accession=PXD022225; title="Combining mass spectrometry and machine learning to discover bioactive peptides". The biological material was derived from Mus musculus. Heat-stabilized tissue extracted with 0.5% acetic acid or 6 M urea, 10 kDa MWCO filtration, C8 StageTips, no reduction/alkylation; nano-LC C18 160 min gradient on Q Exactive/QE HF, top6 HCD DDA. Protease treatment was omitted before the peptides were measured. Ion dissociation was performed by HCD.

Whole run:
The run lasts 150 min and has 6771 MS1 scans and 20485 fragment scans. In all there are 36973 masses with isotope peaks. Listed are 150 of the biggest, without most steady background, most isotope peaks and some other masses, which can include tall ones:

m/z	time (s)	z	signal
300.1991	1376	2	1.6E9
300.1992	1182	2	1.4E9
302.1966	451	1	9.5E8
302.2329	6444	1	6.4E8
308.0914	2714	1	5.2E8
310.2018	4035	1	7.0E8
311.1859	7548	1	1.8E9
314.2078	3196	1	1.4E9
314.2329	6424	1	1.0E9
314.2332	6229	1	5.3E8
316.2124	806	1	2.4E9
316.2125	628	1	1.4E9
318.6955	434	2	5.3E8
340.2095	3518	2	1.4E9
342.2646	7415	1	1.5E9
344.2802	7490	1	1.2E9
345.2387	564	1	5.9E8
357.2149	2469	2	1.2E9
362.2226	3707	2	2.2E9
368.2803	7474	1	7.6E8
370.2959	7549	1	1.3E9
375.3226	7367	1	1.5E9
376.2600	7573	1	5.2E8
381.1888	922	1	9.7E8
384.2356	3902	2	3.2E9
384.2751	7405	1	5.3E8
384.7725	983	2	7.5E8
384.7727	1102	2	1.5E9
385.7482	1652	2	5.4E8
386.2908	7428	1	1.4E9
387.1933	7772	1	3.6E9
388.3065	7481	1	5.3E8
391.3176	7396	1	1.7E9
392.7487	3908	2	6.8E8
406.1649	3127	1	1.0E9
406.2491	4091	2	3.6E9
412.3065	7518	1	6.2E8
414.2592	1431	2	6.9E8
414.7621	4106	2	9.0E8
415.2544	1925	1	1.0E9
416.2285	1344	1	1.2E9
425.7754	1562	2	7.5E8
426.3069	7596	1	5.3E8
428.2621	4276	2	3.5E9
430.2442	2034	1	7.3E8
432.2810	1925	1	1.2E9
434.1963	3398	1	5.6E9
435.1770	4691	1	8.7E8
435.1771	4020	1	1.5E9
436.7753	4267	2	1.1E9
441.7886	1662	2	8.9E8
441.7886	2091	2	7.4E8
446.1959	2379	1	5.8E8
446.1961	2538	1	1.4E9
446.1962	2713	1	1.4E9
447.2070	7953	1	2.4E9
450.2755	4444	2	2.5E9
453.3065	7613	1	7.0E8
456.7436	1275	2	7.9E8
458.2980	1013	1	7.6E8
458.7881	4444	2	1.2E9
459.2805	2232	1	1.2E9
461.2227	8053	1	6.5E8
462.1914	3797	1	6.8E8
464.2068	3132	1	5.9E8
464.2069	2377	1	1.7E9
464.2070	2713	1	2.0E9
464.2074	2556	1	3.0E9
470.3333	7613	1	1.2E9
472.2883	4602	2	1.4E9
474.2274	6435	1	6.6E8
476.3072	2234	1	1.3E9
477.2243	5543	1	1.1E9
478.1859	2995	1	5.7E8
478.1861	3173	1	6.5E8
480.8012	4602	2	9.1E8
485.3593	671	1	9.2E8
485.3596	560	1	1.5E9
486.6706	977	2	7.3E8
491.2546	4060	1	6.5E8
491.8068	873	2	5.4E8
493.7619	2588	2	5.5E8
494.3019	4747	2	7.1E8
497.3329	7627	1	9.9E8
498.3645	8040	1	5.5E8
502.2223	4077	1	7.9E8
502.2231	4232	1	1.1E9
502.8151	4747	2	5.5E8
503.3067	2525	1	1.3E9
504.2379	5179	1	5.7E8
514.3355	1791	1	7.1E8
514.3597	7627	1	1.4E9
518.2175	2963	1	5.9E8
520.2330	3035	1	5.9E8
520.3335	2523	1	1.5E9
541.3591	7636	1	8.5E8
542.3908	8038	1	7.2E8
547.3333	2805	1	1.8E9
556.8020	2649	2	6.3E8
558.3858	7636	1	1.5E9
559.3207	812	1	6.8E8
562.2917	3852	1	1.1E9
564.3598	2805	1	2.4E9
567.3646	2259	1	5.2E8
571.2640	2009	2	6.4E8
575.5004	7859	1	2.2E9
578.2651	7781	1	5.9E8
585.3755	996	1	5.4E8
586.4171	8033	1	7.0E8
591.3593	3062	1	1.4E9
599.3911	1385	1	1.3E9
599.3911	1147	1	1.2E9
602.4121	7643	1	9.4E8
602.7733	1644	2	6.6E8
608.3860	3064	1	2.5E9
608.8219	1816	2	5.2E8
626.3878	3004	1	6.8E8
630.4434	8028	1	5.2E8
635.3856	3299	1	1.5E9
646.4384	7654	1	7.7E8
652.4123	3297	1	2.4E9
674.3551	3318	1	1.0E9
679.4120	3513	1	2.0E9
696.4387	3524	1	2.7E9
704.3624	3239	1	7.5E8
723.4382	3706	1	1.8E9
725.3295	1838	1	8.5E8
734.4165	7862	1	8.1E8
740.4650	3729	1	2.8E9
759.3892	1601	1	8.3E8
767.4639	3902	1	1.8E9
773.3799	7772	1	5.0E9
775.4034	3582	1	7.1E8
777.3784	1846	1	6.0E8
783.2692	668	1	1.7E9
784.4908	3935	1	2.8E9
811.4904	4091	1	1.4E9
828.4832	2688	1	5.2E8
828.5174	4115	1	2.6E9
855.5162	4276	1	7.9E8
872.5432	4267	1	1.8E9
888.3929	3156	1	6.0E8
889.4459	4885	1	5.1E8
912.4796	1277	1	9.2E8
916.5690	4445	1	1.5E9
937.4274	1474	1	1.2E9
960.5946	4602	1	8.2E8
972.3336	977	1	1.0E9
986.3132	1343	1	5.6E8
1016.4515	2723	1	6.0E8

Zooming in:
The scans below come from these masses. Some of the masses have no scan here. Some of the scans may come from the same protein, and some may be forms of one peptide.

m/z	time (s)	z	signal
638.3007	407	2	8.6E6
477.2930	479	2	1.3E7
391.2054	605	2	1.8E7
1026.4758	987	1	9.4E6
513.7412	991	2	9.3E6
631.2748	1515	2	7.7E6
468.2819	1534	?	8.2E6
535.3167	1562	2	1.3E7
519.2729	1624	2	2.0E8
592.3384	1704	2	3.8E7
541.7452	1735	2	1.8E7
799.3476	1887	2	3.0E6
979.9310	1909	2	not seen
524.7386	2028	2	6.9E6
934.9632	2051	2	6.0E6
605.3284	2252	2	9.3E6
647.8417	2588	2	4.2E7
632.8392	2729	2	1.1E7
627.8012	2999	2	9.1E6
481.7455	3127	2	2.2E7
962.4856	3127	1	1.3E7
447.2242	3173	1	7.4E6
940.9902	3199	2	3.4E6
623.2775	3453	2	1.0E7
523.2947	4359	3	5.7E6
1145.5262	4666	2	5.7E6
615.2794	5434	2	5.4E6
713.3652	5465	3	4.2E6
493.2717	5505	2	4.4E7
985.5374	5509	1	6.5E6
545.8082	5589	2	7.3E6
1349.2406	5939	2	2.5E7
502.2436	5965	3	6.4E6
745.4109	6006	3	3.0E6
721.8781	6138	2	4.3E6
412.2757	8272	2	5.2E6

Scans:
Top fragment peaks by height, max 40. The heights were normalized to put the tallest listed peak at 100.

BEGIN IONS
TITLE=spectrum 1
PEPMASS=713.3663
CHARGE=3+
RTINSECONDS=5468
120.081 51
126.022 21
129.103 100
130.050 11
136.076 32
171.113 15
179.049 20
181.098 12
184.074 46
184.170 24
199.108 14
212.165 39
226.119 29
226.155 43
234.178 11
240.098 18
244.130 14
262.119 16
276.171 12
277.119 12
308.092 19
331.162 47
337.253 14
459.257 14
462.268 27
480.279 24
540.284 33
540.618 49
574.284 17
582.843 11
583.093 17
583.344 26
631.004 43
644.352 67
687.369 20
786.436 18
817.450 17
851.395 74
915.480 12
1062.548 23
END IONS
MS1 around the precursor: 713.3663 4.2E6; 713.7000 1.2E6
Rank 1: PTFKFDDPKFEVIDKPQS
Probability: 0.99
Other possibilities: none in contention
Source protein: ATP synthase peripheral stalk subunit F6, mitochondrial (Atp5pf, P97450)
Annotation:
m/z 120.081: immonium F
m/z 171.113: a2
m/z 181.098: b2-H2O
m/z 199.108: b2
m/z 331.162: y3
m/z 459.257: y4
m/z 574.284: y5
m/z 644.352: y11²⁺
m/z 687.369: y6
m/z 786.436: y7
m/z 851.395: b7
m/z 915.480: y8
m/z 1062.548: y9

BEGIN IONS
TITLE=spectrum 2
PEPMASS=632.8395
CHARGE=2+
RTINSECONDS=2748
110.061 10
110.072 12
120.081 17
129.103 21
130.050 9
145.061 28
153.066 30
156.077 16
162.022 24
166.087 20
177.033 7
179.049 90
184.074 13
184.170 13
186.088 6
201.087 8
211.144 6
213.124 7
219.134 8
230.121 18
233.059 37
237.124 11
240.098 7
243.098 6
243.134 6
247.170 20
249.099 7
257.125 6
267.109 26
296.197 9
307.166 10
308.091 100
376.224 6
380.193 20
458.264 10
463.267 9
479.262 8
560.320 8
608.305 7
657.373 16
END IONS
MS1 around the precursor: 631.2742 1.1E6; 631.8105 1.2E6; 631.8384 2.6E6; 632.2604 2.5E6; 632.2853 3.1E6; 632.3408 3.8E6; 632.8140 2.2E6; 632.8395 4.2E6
Rank 1: (ac)-SHLVEPPPPLH
Probability: 0.99
Other possibilities: none in contention
Source protein: BCL2/adenovirus E1B 19 kDa protein-interacting protein 3-like (Bnip3l, Q9Z2F7)
Annotation:
m/z 110.072: immonium H
m/z 130.050: b1
m/z 156.077: y1
m/z 249.099: b2-H2O
m/z 267.109: b2
m/z 380.193: b3
m/z 463.267: y4
m/z 479.262: b4
m/z 560.320: y5
m/z 608.305: b5
m/z 657.373: y6

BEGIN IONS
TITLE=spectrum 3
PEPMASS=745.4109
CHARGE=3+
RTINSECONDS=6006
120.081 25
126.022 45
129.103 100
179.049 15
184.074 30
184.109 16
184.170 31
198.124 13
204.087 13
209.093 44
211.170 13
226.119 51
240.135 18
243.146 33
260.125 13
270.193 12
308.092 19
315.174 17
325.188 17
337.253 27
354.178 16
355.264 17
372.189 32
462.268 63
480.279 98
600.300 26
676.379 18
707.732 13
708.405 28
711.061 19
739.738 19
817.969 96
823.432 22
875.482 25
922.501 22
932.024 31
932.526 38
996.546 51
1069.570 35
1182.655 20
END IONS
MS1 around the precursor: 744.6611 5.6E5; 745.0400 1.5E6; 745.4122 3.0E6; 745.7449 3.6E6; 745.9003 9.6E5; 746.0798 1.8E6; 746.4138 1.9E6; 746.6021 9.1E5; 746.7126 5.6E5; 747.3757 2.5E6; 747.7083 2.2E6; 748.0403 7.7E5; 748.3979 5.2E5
Rank 1: NKELDPVQKLFVDKIREY
Probability: 0.99
Other possibilities: none in contention
Source protein: ATP synthase peripheral stalk subunit F6, mitochondrial (Atp5pf, P97450)
Annotation:
m/z 120.081: immonium F
m/z 226.119: b2-NH3
m/z 243.146: b2
m/z 270.193: IR internal
m/z 325.188: PVQ internal
m/z 354.178: b3-H2O
m/z 372.189: b3
m/z 600.300: b5
m/z 708.405: y5
m/z 739.738: precursor-NH3³⁺
m/z 817.969: y13²⁺
m/z 823.432: y6
m/z 875.482: y14²⁺
m/z 922.501: y7
m/z 932.024: y15²⁺
m/z 932.526: y15²⁺ M+1
m/z 996.546: y16²⁺
m/z 1069.570: y8
m/z 1182.655: y9

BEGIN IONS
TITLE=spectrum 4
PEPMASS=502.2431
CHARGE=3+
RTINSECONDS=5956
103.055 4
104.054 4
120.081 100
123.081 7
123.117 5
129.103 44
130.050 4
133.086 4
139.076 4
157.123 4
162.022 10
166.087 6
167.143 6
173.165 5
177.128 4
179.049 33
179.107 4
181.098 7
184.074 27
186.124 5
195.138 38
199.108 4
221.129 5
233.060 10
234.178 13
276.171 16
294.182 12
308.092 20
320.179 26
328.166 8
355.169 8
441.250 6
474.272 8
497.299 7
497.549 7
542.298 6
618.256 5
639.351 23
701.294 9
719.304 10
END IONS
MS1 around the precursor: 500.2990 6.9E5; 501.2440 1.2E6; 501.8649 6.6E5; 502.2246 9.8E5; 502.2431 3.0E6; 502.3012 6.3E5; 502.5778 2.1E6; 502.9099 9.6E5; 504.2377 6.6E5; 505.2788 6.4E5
Rank 1: GKGEMDTFPTFKF
Probability: 0.99
Other possibilities: none in contention
Source protein: ATP synthase peripheral stalk subunit F6, mitochondrial (Atp5pf, P97450)
Annotation:
m/z 104.054: immonium M
m/z 120.081: immonium F
m/z 166.087: y1
m/z 181.098: PT-H2O internal
m/z 186.124: b2
m/z 199.108: PT internal
m/z 221.129: y3²⁺
m/z 276.171: y2-H2O
m/z 294.182: y2
m/z 320.179: y5²⁺
m/z 441.250: y3
m/z 474.272: PTFK internal
m/z 542.298: y4
m/z 618.256: b6
m/z 639.351: y5
m/z 701.294: b7-H2O
m/z 719.304: b7

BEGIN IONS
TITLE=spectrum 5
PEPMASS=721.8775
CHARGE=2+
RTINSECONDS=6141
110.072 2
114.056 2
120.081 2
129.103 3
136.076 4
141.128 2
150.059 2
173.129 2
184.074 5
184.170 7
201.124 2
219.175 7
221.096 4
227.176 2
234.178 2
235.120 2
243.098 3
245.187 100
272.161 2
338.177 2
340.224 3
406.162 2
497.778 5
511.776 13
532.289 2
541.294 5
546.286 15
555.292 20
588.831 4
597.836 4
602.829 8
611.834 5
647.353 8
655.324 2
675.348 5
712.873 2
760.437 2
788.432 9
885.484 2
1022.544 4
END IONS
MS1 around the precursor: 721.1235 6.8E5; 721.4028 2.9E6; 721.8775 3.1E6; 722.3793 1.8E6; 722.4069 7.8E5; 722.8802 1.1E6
Rank 1: (ac)-AEYLRLPHSLAM
Probability: 0.99
Other possibilities: none in contention
Source protein: Peroxisomal bifunctional enzyme (Ehhadh, Q9DBM2)
Annotation:
m/z 110.072: immonium H
m/z 114.056: b1
m/z 136.076: immonium Y
m/z 150.059: y1
m/z 173.129: SL-CO internal
m/z 201.124: SL internal
m/z 221.096: y2
m/z 235.120: PH internal
m/z 243.098: b2
m/z 272.161: SLA internal
m/z 406.162: b3
m/z 511.776: b8²⁺
m/z 546.286: b9-H2O²⁺
m/z 555.292: b9²⁺
m/z 602.829: b10-H2O²⁺
m/z 611.834: b10²⁺
m/z 647.353: b11²⁺
m/z 655.324: y6
m/z 675.348: b5
m/z 712.873: precursor-H2O²⁺
m/z 760.437: a6
m/z 788.432: b6
m/z 885.484: b7
m/z 1022.544: b8

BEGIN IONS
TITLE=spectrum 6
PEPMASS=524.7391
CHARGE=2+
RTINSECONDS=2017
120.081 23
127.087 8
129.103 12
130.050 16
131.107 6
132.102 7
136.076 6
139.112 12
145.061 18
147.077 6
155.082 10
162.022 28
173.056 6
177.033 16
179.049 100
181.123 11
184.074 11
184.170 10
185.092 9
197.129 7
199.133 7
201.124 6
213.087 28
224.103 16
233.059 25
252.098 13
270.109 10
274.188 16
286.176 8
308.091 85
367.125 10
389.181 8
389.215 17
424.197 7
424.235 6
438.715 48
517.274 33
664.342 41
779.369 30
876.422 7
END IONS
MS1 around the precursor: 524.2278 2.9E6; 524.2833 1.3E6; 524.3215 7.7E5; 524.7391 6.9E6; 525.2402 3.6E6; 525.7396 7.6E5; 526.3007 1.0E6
Rank 1: DGPDFQDRV
Probability: 0.99
Other possibilities: none in contention
Source protein: Thioredoxin, mitochondrial (Txn2, P97493)
Annotation:
m/z 120.081: immonium F
m/z 145.061: a2
m/z 173.056: b2
m/z 252.098: b3-H2O
m/z 270.109: b3
m/z 274.188: y2
m/z 367.125: b4-H2O
m/z 389.215: y3
m/z 438.715: y7²⁺
m/z 517.274: y4
m/z 664.342: y5
m/z 779.369: y6
m/z 876.422: y7

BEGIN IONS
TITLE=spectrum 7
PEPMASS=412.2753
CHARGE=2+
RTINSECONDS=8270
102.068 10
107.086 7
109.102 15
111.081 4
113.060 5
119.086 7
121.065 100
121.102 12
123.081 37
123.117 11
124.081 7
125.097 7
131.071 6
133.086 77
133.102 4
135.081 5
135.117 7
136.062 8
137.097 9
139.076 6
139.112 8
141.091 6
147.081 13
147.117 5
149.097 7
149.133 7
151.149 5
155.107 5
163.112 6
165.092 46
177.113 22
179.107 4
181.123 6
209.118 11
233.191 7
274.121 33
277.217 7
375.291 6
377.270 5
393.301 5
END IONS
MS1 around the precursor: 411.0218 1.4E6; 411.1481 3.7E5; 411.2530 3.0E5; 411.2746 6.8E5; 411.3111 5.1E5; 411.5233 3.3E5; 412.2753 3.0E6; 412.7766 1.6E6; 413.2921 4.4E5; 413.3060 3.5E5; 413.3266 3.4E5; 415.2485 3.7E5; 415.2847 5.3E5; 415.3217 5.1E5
Rank 1: none found

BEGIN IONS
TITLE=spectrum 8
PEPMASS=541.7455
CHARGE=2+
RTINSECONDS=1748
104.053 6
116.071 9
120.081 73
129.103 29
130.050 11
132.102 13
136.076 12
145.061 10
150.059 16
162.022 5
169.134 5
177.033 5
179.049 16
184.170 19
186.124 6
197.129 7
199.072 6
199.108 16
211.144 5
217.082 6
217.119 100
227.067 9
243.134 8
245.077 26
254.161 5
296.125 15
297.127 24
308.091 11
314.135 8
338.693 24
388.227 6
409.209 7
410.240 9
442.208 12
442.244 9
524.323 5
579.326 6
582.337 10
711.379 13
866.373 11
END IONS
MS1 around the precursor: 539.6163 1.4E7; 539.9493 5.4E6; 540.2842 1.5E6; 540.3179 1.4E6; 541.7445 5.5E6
Rank 1: GKGEMDTFPT
Probability: 0.30
Other possibilities: anything else (prob. 0.70)
Source protein: ATP synthase peripheral stalk subunit F6, mitochondrial (Atp5pf, P97450), if the peptide is right
Annotation:
m/z 104.053: immonium M
m/z 120.081: immonium F
m/z 186.124: b2
m/z 199.108: y2-H2O
m/z 217.119: y2
m/z 866.373: b8

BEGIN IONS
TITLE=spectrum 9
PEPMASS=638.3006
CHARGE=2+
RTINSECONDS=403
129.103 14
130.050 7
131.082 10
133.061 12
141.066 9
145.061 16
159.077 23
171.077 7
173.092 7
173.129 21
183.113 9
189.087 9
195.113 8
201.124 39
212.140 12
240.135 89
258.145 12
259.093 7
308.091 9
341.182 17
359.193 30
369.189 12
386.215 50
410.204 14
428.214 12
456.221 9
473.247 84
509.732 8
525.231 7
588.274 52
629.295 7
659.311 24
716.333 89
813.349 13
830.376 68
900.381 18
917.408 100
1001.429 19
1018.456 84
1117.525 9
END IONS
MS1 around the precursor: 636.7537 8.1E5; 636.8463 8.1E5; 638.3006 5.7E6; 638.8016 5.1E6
Rank 1: GTVTSNGADSPRN
Probability: 0.99
Other possibilities: none in contention
Source protein: Translocating chain-associated membrane protein 1 (Tram1, Q91V04)
Annotation:
m/z 131.082: a2
m/z 133.061: y1
m/z 141.066: b2-H2O
m/z 159.077: b2
m/z 171.077: TS-H2O internal
m/z 173.129: TV-CO internal
m/z 183.113: TV-H2O internal
m/z 189.087: TS internal
m/z 201.124: TV internal
m/z 240.135: b3-H2O
m/z 258.145: b3
m/z 341.182: b4-H2O
m/z 359.193: b4
m/z 369.189: y3-NH3
m/z 386.215: y3
m/z 428.214: b5-H2O
m/z 456.221: y4-NH3
m/z 473.247: y4
m/z 509.732: y10²⁺
m/z 588.274: y5
m/z 629.295: precursor-H2O²⁺
m/z 659.311: y6
m/z 716.333: y7
m/z 813.349: y8-NH3
m/z 830.376: y8
m/z 900.381: y9-NH3
m/z 917.408: y9
m/z 1001.429: y10-NH3
m/z 1018.456: y10
m/z 1117.525: y11

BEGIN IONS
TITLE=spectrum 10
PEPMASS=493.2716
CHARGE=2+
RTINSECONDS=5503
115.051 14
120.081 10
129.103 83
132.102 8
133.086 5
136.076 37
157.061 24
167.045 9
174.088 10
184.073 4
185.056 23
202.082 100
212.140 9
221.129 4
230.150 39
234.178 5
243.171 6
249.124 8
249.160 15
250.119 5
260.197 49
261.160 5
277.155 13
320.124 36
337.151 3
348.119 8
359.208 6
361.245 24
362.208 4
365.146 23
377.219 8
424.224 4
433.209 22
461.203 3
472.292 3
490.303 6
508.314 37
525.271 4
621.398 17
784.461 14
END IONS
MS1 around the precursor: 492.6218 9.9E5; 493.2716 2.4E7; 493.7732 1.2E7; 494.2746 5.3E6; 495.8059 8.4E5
Rank 1: SNYLFTKL
Probability: 0.99
Other possibilities: none in contention
Source protein: Endothelial PAS domain-containing protein 1 (Epas1, P97481)
Annotation:
m/z 120.081: immonium F
m/z 132.102: y1
m/z 136.076: immonium Y
m/z 174.088: a2
m/z 184.073: b2-H2O
m/z 185.056: b2-NH3
m/z 202.082: b2
m/z 212.140: TK-H2O internal
m/z 221.129: FT-CO internal
m/z 230.150: TK internal
m/z 243.171: y2-NH3
m/z 249.124: FT internal
m/z 249.160: YL-CO internal
m/z 260.197: y2
m/z 261.160: LF internal
m/z 277.155: YL internal
m/z 337.151: a3
m/z 348.119: b3-NH3
m/z 359.208: FTK-H2O internal
m/z 361.245: y3
m/z 362.208: LFT internal
m/z 365.146: b3
m/z 377.219: FTK internal
m/z 424.224: YLF internal
m/z 461.203: b4-NH3
m/z 490.303: y4-H2O
m/z 508.314: y4
m/z 525.271: YLFT internal
m/z 621.398: y5
m/z 784.461: y6

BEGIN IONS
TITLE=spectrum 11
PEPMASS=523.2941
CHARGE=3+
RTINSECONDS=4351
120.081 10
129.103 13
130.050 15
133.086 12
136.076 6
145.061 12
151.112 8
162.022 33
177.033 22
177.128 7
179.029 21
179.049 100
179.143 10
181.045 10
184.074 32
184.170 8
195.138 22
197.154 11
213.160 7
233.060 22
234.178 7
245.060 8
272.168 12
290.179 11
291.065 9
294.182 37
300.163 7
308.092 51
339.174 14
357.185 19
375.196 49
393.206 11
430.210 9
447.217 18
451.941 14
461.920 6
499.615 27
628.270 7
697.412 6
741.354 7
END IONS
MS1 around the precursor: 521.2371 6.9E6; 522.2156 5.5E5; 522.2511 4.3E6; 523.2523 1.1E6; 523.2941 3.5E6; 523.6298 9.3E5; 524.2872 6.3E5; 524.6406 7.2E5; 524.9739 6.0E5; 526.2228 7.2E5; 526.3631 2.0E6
Rank 1: unidentified

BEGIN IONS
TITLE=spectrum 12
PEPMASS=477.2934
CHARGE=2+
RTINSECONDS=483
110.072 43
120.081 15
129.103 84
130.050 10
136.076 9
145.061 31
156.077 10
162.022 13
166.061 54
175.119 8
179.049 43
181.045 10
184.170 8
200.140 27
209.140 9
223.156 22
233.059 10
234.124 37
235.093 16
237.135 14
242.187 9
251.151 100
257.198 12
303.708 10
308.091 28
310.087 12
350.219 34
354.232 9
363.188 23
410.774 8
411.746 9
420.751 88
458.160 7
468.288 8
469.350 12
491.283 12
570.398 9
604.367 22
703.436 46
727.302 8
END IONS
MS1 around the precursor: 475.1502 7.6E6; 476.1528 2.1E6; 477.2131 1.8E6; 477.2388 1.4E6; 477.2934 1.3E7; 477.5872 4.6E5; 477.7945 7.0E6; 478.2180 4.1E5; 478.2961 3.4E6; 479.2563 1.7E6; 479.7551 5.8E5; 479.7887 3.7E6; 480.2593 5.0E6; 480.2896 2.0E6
Rank 1: IHVLKKTD
Probability: 0.99
Other possibilities: none in contention
Source protein: Glycine N-methyltransferase (Gnmt, Q9QXF8)
Annotation:
m/z 110.072: immonium H
m/z 209.140: HV-CO internal
m/z 223.156: a2
m/z 235.093: y2
m/z 237.135: HV internal
m/z 242.187: LK internal
m/z 251.151: b2
m/z 257.198: KK internal
m/z 350.219: b3
m/z 363.188: y3
m/z 410.774: b7²⁺
m/z 411.746: y7-H2O²⁺
m/z 420.751: y7²⁺
m/z 468.288: precursor-H2O²⁺
m/z 469.350: VLKK internal
m/z 491.283: y4
m/z 604.367: y5
m/z 703.436: y6

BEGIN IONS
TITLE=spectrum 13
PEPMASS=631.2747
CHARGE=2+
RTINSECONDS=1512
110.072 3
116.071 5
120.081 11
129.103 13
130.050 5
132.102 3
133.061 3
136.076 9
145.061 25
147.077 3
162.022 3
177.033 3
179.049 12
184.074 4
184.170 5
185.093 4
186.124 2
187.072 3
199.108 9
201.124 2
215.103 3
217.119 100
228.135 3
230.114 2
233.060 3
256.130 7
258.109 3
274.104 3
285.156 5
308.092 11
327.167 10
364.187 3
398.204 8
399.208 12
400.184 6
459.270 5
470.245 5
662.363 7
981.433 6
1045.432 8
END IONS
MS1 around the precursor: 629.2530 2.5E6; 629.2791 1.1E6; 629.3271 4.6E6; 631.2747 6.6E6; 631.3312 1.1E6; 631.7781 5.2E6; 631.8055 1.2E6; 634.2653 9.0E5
Rank 1: YGKGEM(ox)DTFPT
Probability: 0.60
Other possibilities: anything else (prob. 0.40)
Source protein: ATP synthase peripheral stalk subunit F6, mitochondrial (Atp5pf, P97450), if the peptide is right
Annotation:
m/z 120.081: immonium F
m/z 136.076: immonium Y
m/z 186.124: GK internal
m/z 187.072: GE internal
m/z 199.108: y2-H2O
m/z 217.119: y2
m/z 364.187: y3
m/z 981.433: b9-CH4SO
m/z 1045.432: b9

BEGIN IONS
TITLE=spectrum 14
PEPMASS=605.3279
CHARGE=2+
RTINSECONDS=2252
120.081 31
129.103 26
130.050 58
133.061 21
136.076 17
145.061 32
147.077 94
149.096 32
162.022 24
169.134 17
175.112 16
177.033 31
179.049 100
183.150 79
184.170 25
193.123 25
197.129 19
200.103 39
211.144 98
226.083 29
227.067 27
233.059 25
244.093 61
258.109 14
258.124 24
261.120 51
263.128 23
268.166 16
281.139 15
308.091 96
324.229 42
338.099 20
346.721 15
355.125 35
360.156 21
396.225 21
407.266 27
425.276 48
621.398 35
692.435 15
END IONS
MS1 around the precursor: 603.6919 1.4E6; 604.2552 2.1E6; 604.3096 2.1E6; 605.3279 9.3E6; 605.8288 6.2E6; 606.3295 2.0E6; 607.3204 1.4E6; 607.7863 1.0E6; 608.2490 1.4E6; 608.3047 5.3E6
Rank 1: PIITPVAQENQ
Probability: 0.99
Other possibilities: none in contention
Source protein: Apolipoprotein E (Apoe, P08226)
Annotation:
m/z 130.050: y1-NH3
m/z 147.077: y1
m/z 169.134: PV-CO internal
m/z 183.150: a2
m/z 197.129: PV internal
m/z 200.103: AQ internal
m/z 211.144: b2
m/z 244.093: y2-NH3
m/z 258.109: QE internal
m/z 261.120: y2
m/z 268.166: PVA internal
m/z 324.229: b3
m/z 396.225: PVAQ internal
m/z 407.266: b4-H2O
m/z 425.276: b4
m/z 621.398: b6
m/z 692.435: b7

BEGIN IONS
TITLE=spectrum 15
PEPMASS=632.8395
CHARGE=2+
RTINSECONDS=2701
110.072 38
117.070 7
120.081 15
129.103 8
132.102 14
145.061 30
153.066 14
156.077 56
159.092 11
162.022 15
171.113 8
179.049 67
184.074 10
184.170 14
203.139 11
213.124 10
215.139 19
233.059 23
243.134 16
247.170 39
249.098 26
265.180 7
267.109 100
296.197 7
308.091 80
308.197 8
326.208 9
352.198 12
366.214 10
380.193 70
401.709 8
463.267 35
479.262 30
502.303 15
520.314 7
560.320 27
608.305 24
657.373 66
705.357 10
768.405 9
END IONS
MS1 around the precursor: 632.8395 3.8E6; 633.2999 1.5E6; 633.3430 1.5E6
Same precursor as scan 2. Shared peaks include that scan's b2, b3, b4, b5, y1, y4, y5 and y6.
Rank 1: (ac)-SHLVEPPPPLH
Probability: 0.99
Other possibilities: none in contention
Source protein: BCL2/adenovirus E1B 19 kDa protein-interacting protein 3-like (Bnip3l, Q9Z2F7)
Annotation:
m/z 110.072: immonium H
m/z 156.077: y1
m/z 249.098: b2-H2O
m/z 267.109: b2
m/z 308.197: PPL internal
m/z 352.198: a3
m/z 366.214: y3
m/z 380.193: b3
m/z 401.709: b7²⁺
m/z 463.267: y4
m/z 479.262: b4
m/z 502.303: PPPPL internal
m/z 560.320: y5
m/z 608.305: b5
m/z 657.373: y6
m/z 705.357: b6
m/z 768.405: y7-H2O

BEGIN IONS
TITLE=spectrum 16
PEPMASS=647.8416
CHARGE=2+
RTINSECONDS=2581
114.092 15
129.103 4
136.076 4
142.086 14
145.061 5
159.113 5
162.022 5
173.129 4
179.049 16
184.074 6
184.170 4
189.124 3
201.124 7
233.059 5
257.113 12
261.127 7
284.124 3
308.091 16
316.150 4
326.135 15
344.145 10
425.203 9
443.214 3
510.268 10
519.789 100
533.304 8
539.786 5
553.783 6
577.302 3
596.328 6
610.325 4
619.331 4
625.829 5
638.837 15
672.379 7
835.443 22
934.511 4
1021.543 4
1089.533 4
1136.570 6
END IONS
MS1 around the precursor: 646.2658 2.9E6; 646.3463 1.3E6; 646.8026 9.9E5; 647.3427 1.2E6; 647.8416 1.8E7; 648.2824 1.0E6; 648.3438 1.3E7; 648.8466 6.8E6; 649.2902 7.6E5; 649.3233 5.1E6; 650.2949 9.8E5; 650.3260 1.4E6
Rank 1: (ac)-VDSVYRTRSLG
Probability: 0.99
Other possibilities: none in contention
Source protein: Glycine N-methyltransferase (Gnmt, Q9QXF8)
Annotation:
m/z 114.092: a1
m/z 136.076: immonium Y
m/z 142.086: b1
m/z 173.129: SL-CO internal
m/z 189.124: y2
m/z 201.124: SL internal
m/z 257.113: b2
m/z 316.150: a3
m/z 326.135: b3-H2O
m/z 344.145: b3
m/z 425.203: b4-H2O
m/z 443.214: b4
m/z 510.268: b8²⁺
m/z 519.789: y9²⁺
m/z 533.304: y5
m/z 553.783: b9²⁺
m/z 577.302: y10²⁺
m/z 610.325: b10²⁺
m/z 638.837: precursor-H2O²⁺
m/z 672.379: y6-NH3
m/z 835.443: y7-NH3
m/z 934.511: y8-NH3
m/z 1021.543: y9-NH3
m/z 1089.533: b9-NH3
m/z 1136.570: y10-NH3

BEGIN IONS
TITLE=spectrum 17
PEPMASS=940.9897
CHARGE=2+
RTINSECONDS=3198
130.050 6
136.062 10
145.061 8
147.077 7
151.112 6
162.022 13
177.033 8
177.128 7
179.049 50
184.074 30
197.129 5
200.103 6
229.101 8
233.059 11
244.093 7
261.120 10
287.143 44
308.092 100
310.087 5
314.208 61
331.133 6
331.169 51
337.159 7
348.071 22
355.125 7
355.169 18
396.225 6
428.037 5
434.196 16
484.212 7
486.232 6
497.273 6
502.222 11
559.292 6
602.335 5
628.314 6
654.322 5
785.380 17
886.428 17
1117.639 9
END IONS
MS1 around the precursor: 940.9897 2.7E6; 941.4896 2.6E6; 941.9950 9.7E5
Rank 1: QASVATNPIITPVAQENQ
Probability: 0.90
Other possibilities: none in contention
Source protein: Apolipoprotein E (Apoe, P08226)
Annotation:
m/z 130.050: y1-NH3
m/z 147.077: y1
m/z 200.103: b2
m/z 244.093: y2-NH3
m/z 261.120: y2
m/z 654.322: b7-H2O
m/z 785.380: y7
m/z 886.428: y8

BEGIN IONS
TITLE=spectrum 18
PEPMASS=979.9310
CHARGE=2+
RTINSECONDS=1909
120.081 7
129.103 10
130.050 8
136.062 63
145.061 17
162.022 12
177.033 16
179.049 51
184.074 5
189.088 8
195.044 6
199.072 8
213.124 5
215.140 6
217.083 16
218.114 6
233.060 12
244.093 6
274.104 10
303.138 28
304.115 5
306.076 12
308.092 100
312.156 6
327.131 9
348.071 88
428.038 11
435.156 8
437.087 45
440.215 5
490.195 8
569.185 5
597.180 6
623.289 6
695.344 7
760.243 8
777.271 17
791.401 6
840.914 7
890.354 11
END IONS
Rank 1: ESIQKDSSSTNLESMDTS
Probability: 0.60
Other possibilities: anything else (prob. 0.40)
Source protein: Cullin-associated NEDD8-dissociated protein 1 (Cand1, Q6ZQ38), if the peptide is right
Annotation:
m/z 189.088: a2
m/z 199.072: b2-H2O
m/z 217.083: b2
m/z 304.115: y3-H2O
m/z 312.156: b3-H2O
m/z 435.156: y4-H2O
m/z 440.215: b4-H2O

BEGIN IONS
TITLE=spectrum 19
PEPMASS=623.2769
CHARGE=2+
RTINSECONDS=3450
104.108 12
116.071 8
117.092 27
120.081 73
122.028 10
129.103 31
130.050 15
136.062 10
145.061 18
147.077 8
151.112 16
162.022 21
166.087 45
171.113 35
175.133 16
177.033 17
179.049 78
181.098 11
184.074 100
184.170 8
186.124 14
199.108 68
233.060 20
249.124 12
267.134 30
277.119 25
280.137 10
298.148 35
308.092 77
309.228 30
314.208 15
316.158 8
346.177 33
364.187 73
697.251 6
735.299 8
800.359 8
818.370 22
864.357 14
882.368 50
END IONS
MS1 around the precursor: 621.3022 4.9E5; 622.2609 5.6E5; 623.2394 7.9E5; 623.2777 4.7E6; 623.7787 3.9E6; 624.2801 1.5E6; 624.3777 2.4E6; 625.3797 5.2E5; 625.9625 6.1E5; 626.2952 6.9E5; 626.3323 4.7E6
Rank 1: GKGEM(ox)DTFPTF
Probability: 0.99
Other possibilities: none in contention
Source protein: ATP synthase peripheral stalk subunit F6, mitochondrial (Atp5pf, P97450)
Annotation:
m/z 120.081: immonium F
m/z 166.087: y1
m/z 186.124: b2
m/z 249.124: y2-H2O
m/z 267.134: y2
m/z 346.177: y3-H2O
m/z 364.187: y3
m/z 735.299: b7
m/z 818.370: b8-CH4SO
m/z 864.357: b8-H2O
m/z 882.368: b8

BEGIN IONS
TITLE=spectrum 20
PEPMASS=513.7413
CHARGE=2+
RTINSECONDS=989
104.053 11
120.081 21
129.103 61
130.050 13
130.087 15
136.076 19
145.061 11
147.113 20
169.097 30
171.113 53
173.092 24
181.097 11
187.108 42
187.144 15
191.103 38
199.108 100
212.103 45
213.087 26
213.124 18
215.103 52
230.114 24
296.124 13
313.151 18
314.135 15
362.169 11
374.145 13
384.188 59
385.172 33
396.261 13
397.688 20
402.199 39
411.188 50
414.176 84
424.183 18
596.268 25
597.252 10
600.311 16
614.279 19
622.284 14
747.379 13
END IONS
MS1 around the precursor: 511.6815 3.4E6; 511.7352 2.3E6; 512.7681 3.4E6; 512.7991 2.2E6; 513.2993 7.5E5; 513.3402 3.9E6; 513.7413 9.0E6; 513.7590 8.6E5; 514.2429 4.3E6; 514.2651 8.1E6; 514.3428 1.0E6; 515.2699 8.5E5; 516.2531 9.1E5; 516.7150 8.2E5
Rank 1: VDPTPDPNTA
Probability: 0.90
Other possibilities: none in contention
Source protein: Synaptogyrin-2 (Syngr2, O55101)
Annotation:
m/z 173.092: y2-H2O
m/z 187.108: a2
m/z 191.103: y2
m/z 215.103: b2
m/z 296.124: DPT-H2O internal
m/z 313.151: PNT internal
m/z 314.135: DPT internal
m/z 384.188: y4-H2O
m/z 385.172: y4-NH3
m/z 402.199: y4
m/z 411.188: DPTP internal
m/z 424.183: PDPN internal
m/z 596.268: y6-H2O
m/z 597.252: y6-NH3
m/z 614.279: y6
m/z 622.284: PTPDPN internal

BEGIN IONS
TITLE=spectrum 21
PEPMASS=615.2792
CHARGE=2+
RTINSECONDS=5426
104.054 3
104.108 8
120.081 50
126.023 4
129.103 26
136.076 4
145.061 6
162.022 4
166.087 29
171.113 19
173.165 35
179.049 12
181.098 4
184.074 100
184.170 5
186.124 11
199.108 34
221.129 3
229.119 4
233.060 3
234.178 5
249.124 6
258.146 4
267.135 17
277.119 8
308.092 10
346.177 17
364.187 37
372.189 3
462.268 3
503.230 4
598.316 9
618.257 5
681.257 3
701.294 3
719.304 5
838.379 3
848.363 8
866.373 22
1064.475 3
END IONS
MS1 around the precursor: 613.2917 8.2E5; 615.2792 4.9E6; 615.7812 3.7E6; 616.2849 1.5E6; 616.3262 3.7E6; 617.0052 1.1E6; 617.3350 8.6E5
Relative to scan 19, the neutral mass is about 16.00 Da lighter. The peaks in common include scan 19's b2, y1, y2 and y3. Shifted by that mass: scan 19's b7 to 719.304, b8 to 866.373.
Rank 1: GKGEMDTFPTF
Probability: 0.99
Other possibilities: none in contention
Source protein: ATP synthase peripheral stalk subunit F6, mitochondrial (Atp5pf, P97450)
Annotation:
m/z 104.054: immonium M
m/z 120.081: immonium F
m/z 166.087: y1
m/z 171.113: PT-CO internal
m/z 181.098: PT-H2O internal
m/z 186.124: b2
m/z 199.108: PT internal
m/z 249.124: y2-H2O
m/z 267.135: y2
m/z 346.177: y3-H2O
m/z 364.187: y3
m/z 372.189: b4
m/z 503.230: b5
m/z 618.257: b6
m/z 701.294: b7-H2O
m/z 719.304: b7
m/z 838.379: a8
m/z 848.363: b8-H2O
m/z 866.373: b8
m/z 1064.475: b10

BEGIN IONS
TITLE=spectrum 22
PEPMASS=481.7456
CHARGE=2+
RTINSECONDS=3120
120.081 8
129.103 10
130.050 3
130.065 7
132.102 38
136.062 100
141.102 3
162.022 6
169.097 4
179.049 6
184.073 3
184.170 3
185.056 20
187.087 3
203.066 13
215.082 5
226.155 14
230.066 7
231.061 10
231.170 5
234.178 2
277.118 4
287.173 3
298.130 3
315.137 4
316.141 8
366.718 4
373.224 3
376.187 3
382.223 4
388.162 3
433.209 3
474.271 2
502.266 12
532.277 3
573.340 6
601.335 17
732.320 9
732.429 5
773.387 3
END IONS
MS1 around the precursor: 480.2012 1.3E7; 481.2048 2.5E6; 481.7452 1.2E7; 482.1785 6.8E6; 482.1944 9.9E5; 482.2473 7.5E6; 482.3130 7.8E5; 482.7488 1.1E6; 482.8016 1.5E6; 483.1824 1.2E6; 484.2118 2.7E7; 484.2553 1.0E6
Rank 1: DDPKFEVI
Probability: 0.90
Other possibilities: none in contention
Source protein: ATP synthase peripheral stalk subunit F6, mitochondrial (Atp5pf, P97450)
Annotation:
m/z 120.081: immonium F
m/z 132.102: y1
m/z 203.066: a2
m/z 231.061: b2
m/z 231.170: y2
m/z 366.718: y6²⁺
m/z 373.224: PKF internal
m/z 376.187: FEV internal
m/z 502.266: PKFE internal
m/z 601.335: PKFEV internal
m/z 732.320: b6
m/z 732.429: y6

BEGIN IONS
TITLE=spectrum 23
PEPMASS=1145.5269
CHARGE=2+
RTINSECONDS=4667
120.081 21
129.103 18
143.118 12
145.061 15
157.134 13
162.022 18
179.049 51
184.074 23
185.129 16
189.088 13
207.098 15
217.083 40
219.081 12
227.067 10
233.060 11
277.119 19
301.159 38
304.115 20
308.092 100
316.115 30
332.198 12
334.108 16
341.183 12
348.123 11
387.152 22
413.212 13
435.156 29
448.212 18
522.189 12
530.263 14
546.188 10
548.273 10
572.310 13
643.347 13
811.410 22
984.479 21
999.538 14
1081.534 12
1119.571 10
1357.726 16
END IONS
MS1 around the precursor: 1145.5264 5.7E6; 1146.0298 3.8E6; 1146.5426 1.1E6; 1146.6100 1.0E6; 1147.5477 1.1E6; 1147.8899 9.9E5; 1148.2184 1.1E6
Rank 1: AIFESIQKDSSSTNLESMDTS
Probability: 0.90
Other possibilities: none in contention
Source protein: Cullin-associated NEDD8-dissociated protein 1 (Cand1, Q6ZQ38)
Annotation:
m/z 120.081: immonium F
m/z 157.134: a2
m/z 185.129: b2
m/z 189.088: y2-H2O
m/z 207.098: y2
m/z 304.115: y3-H2O
m/z 332.198: b3
m/z 334.108: SMD internal
m/z 348.123: ESM internal
m/z 435.156: y4-H2O
m/z 522.189: y5-H2O
m/z 530.263: b5-H2O
m/z 548.273: b5
m/z 643.347: b6-H2O
m/z 811.410: b15²⁺
m/z 1119.571: b10

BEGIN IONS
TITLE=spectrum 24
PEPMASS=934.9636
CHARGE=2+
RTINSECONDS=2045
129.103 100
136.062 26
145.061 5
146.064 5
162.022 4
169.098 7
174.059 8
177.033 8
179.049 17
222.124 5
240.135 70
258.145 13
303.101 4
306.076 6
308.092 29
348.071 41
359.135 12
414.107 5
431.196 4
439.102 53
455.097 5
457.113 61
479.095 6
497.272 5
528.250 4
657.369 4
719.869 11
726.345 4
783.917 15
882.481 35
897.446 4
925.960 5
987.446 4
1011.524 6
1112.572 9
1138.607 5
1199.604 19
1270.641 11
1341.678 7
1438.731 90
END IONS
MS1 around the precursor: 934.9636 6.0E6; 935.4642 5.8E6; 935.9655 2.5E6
Rank 1: (ac)-MEKPAASTEPQGSRPALG
Probability: 0.99
Other possibilities: none in contention
Source protein: START domain-containing protein 10 (Stard10, Q9JMD3)
Annotation:
m/z 146.064: a1
m/z 174.059: b1
m/z 240.135: PAA internal
m/z 303.101: b2
m/z 431.196: b3
m/z 528.250: b4
m/z 657.369: y7
m/z 719.869: y15²⁺
m/z 783.917: y16²⁺
m/z 882.481: y9
m/z 897.446: b17²⁺
m/z 925.960: precursor-H2O²⁺
m/z 987.446: b9
m/z 1011.524: y10
m/z 1112.572: y11
m/z 1199.604: y12
m/z 1270.641: y13
m/z 1341.678: y14
m/z 1438.731: y15

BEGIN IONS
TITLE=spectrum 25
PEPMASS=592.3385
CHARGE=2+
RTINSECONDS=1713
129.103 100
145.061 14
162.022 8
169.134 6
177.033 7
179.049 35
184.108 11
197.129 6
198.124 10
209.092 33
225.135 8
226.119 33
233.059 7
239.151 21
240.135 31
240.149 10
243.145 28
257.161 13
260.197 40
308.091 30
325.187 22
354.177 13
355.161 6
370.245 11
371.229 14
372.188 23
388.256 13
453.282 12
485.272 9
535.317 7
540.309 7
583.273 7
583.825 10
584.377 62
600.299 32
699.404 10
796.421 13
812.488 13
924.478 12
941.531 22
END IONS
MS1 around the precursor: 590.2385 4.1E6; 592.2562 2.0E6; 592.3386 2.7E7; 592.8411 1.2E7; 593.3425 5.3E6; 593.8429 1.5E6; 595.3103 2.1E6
Compared with scan 3, the neutral mass is about 1050.55 Da lighter. Recurring here: scan 3's b2, b3 and b5.
Rank 1: NKELDPVQKL
Probability: 0.99
Other possibilities: none in contention
Source protein: ATP synthase peripheral stalk subunit F6, mitochondrial (Atp5pf, P97450)
Annotation:
m/z 169.134: PV-CO internal
m/z 197.129: PV internal
m/z 225.135: b2-H2O
m/z 226.119: b2-NH3
m/z 243.145: b2
m/z 257.161: QK internal
m/z 260.197: y2
m/z 325.187: PVQ internal
m/z 354.177: b3-H2O
m/z 355.161: b3-NH3
m/z 370.245: y3-H2O
m/z 371.229: y3-NH3
m/z 372.188: b3
m/z 388.256: y3
m/z 453.282: PVQK internal
m/z 485.272: b4
m/z 535.317: y9²⁺
m/z 583.273: b5-NH3
m/z 583.825: precursor-NH3²⁺
m/z 584.377: y5
m/z 600.299: b5
m/z 699.404: y6
m/z 796.421: b7
m/z 812.488: y7
m/z 924.478: b8
m/z 941.531: y8

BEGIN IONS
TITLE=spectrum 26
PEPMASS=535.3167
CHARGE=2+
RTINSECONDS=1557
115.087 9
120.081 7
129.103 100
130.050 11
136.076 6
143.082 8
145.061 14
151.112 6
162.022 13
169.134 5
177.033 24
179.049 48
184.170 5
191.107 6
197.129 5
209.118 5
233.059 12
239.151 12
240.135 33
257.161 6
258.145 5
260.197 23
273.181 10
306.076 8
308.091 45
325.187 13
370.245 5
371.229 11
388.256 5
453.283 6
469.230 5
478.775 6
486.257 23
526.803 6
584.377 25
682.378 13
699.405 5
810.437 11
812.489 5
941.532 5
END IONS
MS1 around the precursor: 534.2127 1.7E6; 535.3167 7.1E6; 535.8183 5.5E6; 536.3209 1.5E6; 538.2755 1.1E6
Compared with scan 25, this peptide measures about 114.04 Da lighter. Shared peaks include that scan's y2, y3, y5, y6, y7 and y8. Moved by the same mass: that scan's b3 to 258.145 (b2 here), b4 to 371.229 (b3 here), b5 to 486.257 (b4 here), b7 to 682.378 (b6 here), b8 to 810.437 (b7 here).
Rank 1: KELDPVQKL
Probability: 0.99
Other possibilities: none in contention
Source protein: ATP synthase peripheral stalk subunit F6, mitochondrial (Atp5pf, P97450)
Annotation:
m/z 240.135: b2-H2O
m/z 258.145: b2
m/z 260.197: y2
m/z 325.187: PVQ internal
m/z 370.245: y3-H2O
m/z 371.229: b3
m/z 388.256: y3
m/z 453.283: PVQK internal
m/z 469.230: b4-NH3
m/z 486.257: b4
m/z 526.803: precursor-NH3²⁺
m/z 584.377: y5
m/z 682.378: b6
m/z 699.405: y6
m/z 810.437: b7
m/z 812.489: y7
m/z 941.532: y8

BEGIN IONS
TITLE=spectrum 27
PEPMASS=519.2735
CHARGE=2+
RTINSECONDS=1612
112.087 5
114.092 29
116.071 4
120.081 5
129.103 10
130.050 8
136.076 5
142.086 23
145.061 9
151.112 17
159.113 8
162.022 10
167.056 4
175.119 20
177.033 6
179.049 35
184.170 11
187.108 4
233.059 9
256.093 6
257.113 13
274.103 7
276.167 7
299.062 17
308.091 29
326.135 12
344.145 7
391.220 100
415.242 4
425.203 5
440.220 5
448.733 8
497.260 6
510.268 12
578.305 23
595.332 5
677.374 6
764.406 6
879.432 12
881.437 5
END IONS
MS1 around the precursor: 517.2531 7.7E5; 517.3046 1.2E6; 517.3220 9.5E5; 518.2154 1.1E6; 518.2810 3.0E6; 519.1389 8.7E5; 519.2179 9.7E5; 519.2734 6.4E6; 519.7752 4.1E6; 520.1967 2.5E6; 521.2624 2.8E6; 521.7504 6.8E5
Relative to scan 16, this peptide measures about 257.14 Da lighter. Recurring here: scan 16's b1, b2 and b3. Moved by the same mass, divided by the ion's charge: scan 16's y5 to 276.167 (y2 here), y9²⁺ to 391.220 (y6²⁺ here), y10²⁺ to 448.733 (y7²⁺ here).
Rank 1: (ac)-VDSVYRTR
Probability: 0.99
Other possibilities: none in contention
Source protein: Glycine N-methyltransferase (Gnmt, Q9QXF8)
Annotation:
m/z 112.087: immonium R-NH3
m/z 114.092: a1
m/z 136.076: immonium Y
m/z 142.086: b1
m/z 159.113: SV-CO internal
m/z 175.119: y1
m/z 187.108: SV internal
m/z 257.113: b2
m/z 276.167: y2
m/z 326.135: b3-H2O
m/z 344.145: b3
m/z 391.220: y6²⁺
m/z 415.242: y3-NH3
m/z 425.203: b4-H2O
m/z 440.220: y7-NH3²⁺
m/z 448.733: y7²⁺
m/z 510.268: precursor-H2O²⁺
m/z 578.305: y4-NH3
m/z 595.332: y4
m/z 677.374: y5-NH3
m/z 764.406: y6-NH3
m/z 879.432: y7-NH3

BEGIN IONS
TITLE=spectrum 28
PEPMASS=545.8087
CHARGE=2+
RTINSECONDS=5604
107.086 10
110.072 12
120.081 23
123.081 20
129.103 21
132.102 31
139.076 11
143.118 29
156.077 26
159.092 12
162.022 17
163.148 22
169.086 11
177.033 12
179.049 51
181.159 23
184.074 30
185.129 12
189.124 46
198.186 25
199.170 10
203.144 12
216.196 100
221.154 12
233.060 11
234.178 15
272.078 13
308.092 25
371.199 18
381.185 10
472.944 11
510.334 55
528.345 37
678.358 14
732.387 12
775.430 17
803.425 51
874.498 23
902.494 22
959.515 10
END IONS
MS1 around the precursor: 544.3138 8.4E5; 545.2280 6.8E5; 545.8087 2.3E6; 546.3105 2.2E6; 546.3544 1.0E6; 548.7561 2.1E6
Rank 1: unidentified

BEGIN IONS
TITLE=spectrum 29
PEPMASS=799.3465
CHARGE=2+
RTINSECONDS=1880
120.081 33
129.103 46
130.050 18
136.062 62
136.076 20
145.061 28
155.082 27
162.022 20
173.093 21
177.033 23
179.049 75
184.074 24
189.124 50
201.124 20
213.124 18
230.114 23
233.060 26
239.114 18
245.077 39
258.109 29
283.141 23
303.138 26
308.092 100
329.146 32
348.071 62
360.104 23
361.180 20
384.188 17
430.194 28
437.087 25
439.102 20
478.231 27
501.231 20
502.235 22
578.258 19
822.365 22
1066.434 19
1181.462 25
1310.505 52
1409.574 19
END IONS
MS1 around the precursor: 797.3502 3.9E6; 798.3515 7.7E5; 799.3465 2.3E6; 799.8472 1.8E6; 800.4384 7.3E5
Rank 1: PPPGEAGSEEDDEVVA
Probability: 0.90
Other possibilities: none in contention
Source protein: NFU1 iron-sulfur cluster scaffold homolog, mitochondrial (Nfu1, Q9QZ23)
Annotation:
m/z 189.124: y2
m/z 478.231: b5
m/z 822.365: b9
m/z 1066.434: b11
m/z 1181.462: b12
m/z 1310.505: b13
m/z 1409.574: b14

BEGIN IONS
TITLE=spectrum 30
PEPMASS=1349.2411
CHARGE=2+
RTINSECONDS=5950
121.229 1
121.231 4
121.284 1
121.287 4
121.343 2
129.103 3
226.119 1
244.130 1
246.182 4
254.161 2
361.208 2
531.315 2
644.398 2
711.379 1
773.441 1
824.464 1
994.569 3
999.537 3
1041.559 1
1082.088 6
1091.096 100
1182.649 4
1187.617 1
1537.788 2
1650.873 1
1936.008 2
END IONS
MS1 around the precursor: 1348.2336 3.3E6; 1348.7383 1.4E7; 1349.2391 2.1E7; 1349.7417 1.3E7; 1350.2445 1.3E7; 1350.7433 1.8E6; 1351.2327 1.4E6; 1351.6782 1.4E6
Rank 1: unknown

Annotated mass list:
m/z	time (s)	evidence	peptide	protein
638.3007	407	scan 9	GTVTSNGADSPRN	Tram1
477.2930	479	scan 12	IHVLKKTD	Gnmt
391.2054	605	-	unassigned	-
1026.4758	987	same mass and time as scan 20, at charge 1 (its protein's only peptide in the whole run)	VDPTPDPNTA	Syngr2 (rests on one peptide)
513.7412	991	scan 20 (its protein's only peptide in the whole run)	VDPTPDPNTA	Syngr2 (rests on one peptide)
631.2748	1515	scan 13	YGKGEM(ox)DTFPT (uncertain)	Atp5pf, if the peptide is right
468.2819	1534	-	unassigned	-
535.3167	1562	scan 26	KELDPVQKL	Atp5pf
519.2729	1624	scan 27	(ac)-VDSVYRTR	Gnmt
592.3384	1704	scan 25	NKELDPVQKL	Atp5pf
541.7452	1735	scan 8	GKGEMDTFPT (only a guess)	Atp5pf, if the peptide is right
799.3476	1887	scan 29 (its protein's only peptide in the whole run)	PPPGEAGSEEDDEVVA	Nfu1 (rests on one peptide)
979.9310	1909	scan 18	ESIQKDSSSTNLESMDTS (uncertain)	Cand1, if the peptide is right
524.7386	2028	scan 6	DGPDFQDRV	Txn2
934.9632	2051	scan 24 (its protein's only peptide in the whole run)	(ac)-MEKPAASTEPQGSRPALG	Stard10 (rests on one peptide)
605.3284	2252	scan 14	PIITPVAQENQ	Apoe
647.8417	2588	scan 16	(ac)-VDSVYRTRSLG	Gnmt
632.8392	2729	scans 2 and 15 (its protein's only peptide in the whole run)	(ac)-SHLVEPPPPLH	Bnip3l (rests on one peptide)
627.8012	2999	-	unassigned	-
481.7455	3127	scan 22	DDPKFEVI	Atp5pf
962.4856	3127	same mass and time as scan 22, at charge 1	DDPKFEVI	Atp5pf
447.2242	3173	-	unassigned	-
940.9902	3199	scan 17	QASVATNPIITPVAQENQ	Apoe
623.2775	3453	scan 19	GKGEM(ox)DTFPTF	Atp5pf
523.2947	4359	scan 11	unassigned	-
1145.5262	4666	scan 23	AIFESIQKDSSSTNLESMDTS	Cand1
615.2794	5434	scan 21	GKGEMDTFPTF	Atp5pf
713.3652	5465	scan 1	PTFKFDDPKFEVIDKPQS	Atp5pf
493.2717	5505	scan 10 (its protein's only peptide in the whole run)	SNYLFTKL	Epas1 (rests on one peptide)
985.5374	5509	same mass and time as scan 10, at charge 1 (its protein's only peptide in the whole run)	SNYLFTKL	Epas1 (rests on one peptide)
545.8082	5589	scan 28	unassigned	-
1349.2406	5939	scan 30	unassigned	-
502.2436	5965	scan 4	GKGEMDTFPTFKF	Atp5pf
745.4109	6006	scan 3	NKELDPVQKLFVDKIREY	Atp5pf
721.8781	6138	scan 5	(ac)-AEYLRLPHSLAM	Ehhadh
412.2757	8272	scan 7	unassigned	-

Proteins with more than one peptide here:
- Scans 1, 3, 4, 19, 21, 22, 25 and 26: 7 peptides of ATP synthase peripheral stalk subunit F6, mitochondrial (Atp5pf, P97450). These scans cover residues 33-50 and 83-108 of its 108 residues. Scans 8 and 13 may belong here too.
- Scans 12, 16 and 27: 3 peptides of Glycine N-methyltransferase (Gnmt, Q9QXF8). These scans cover residues 2-12 and 286-293 of its 293 residues.
- Scans 14 and 17: 2 peptides of Apolipoprotein E (Apoe, P08226). These scans cover residues 294-311 of its 311 residues.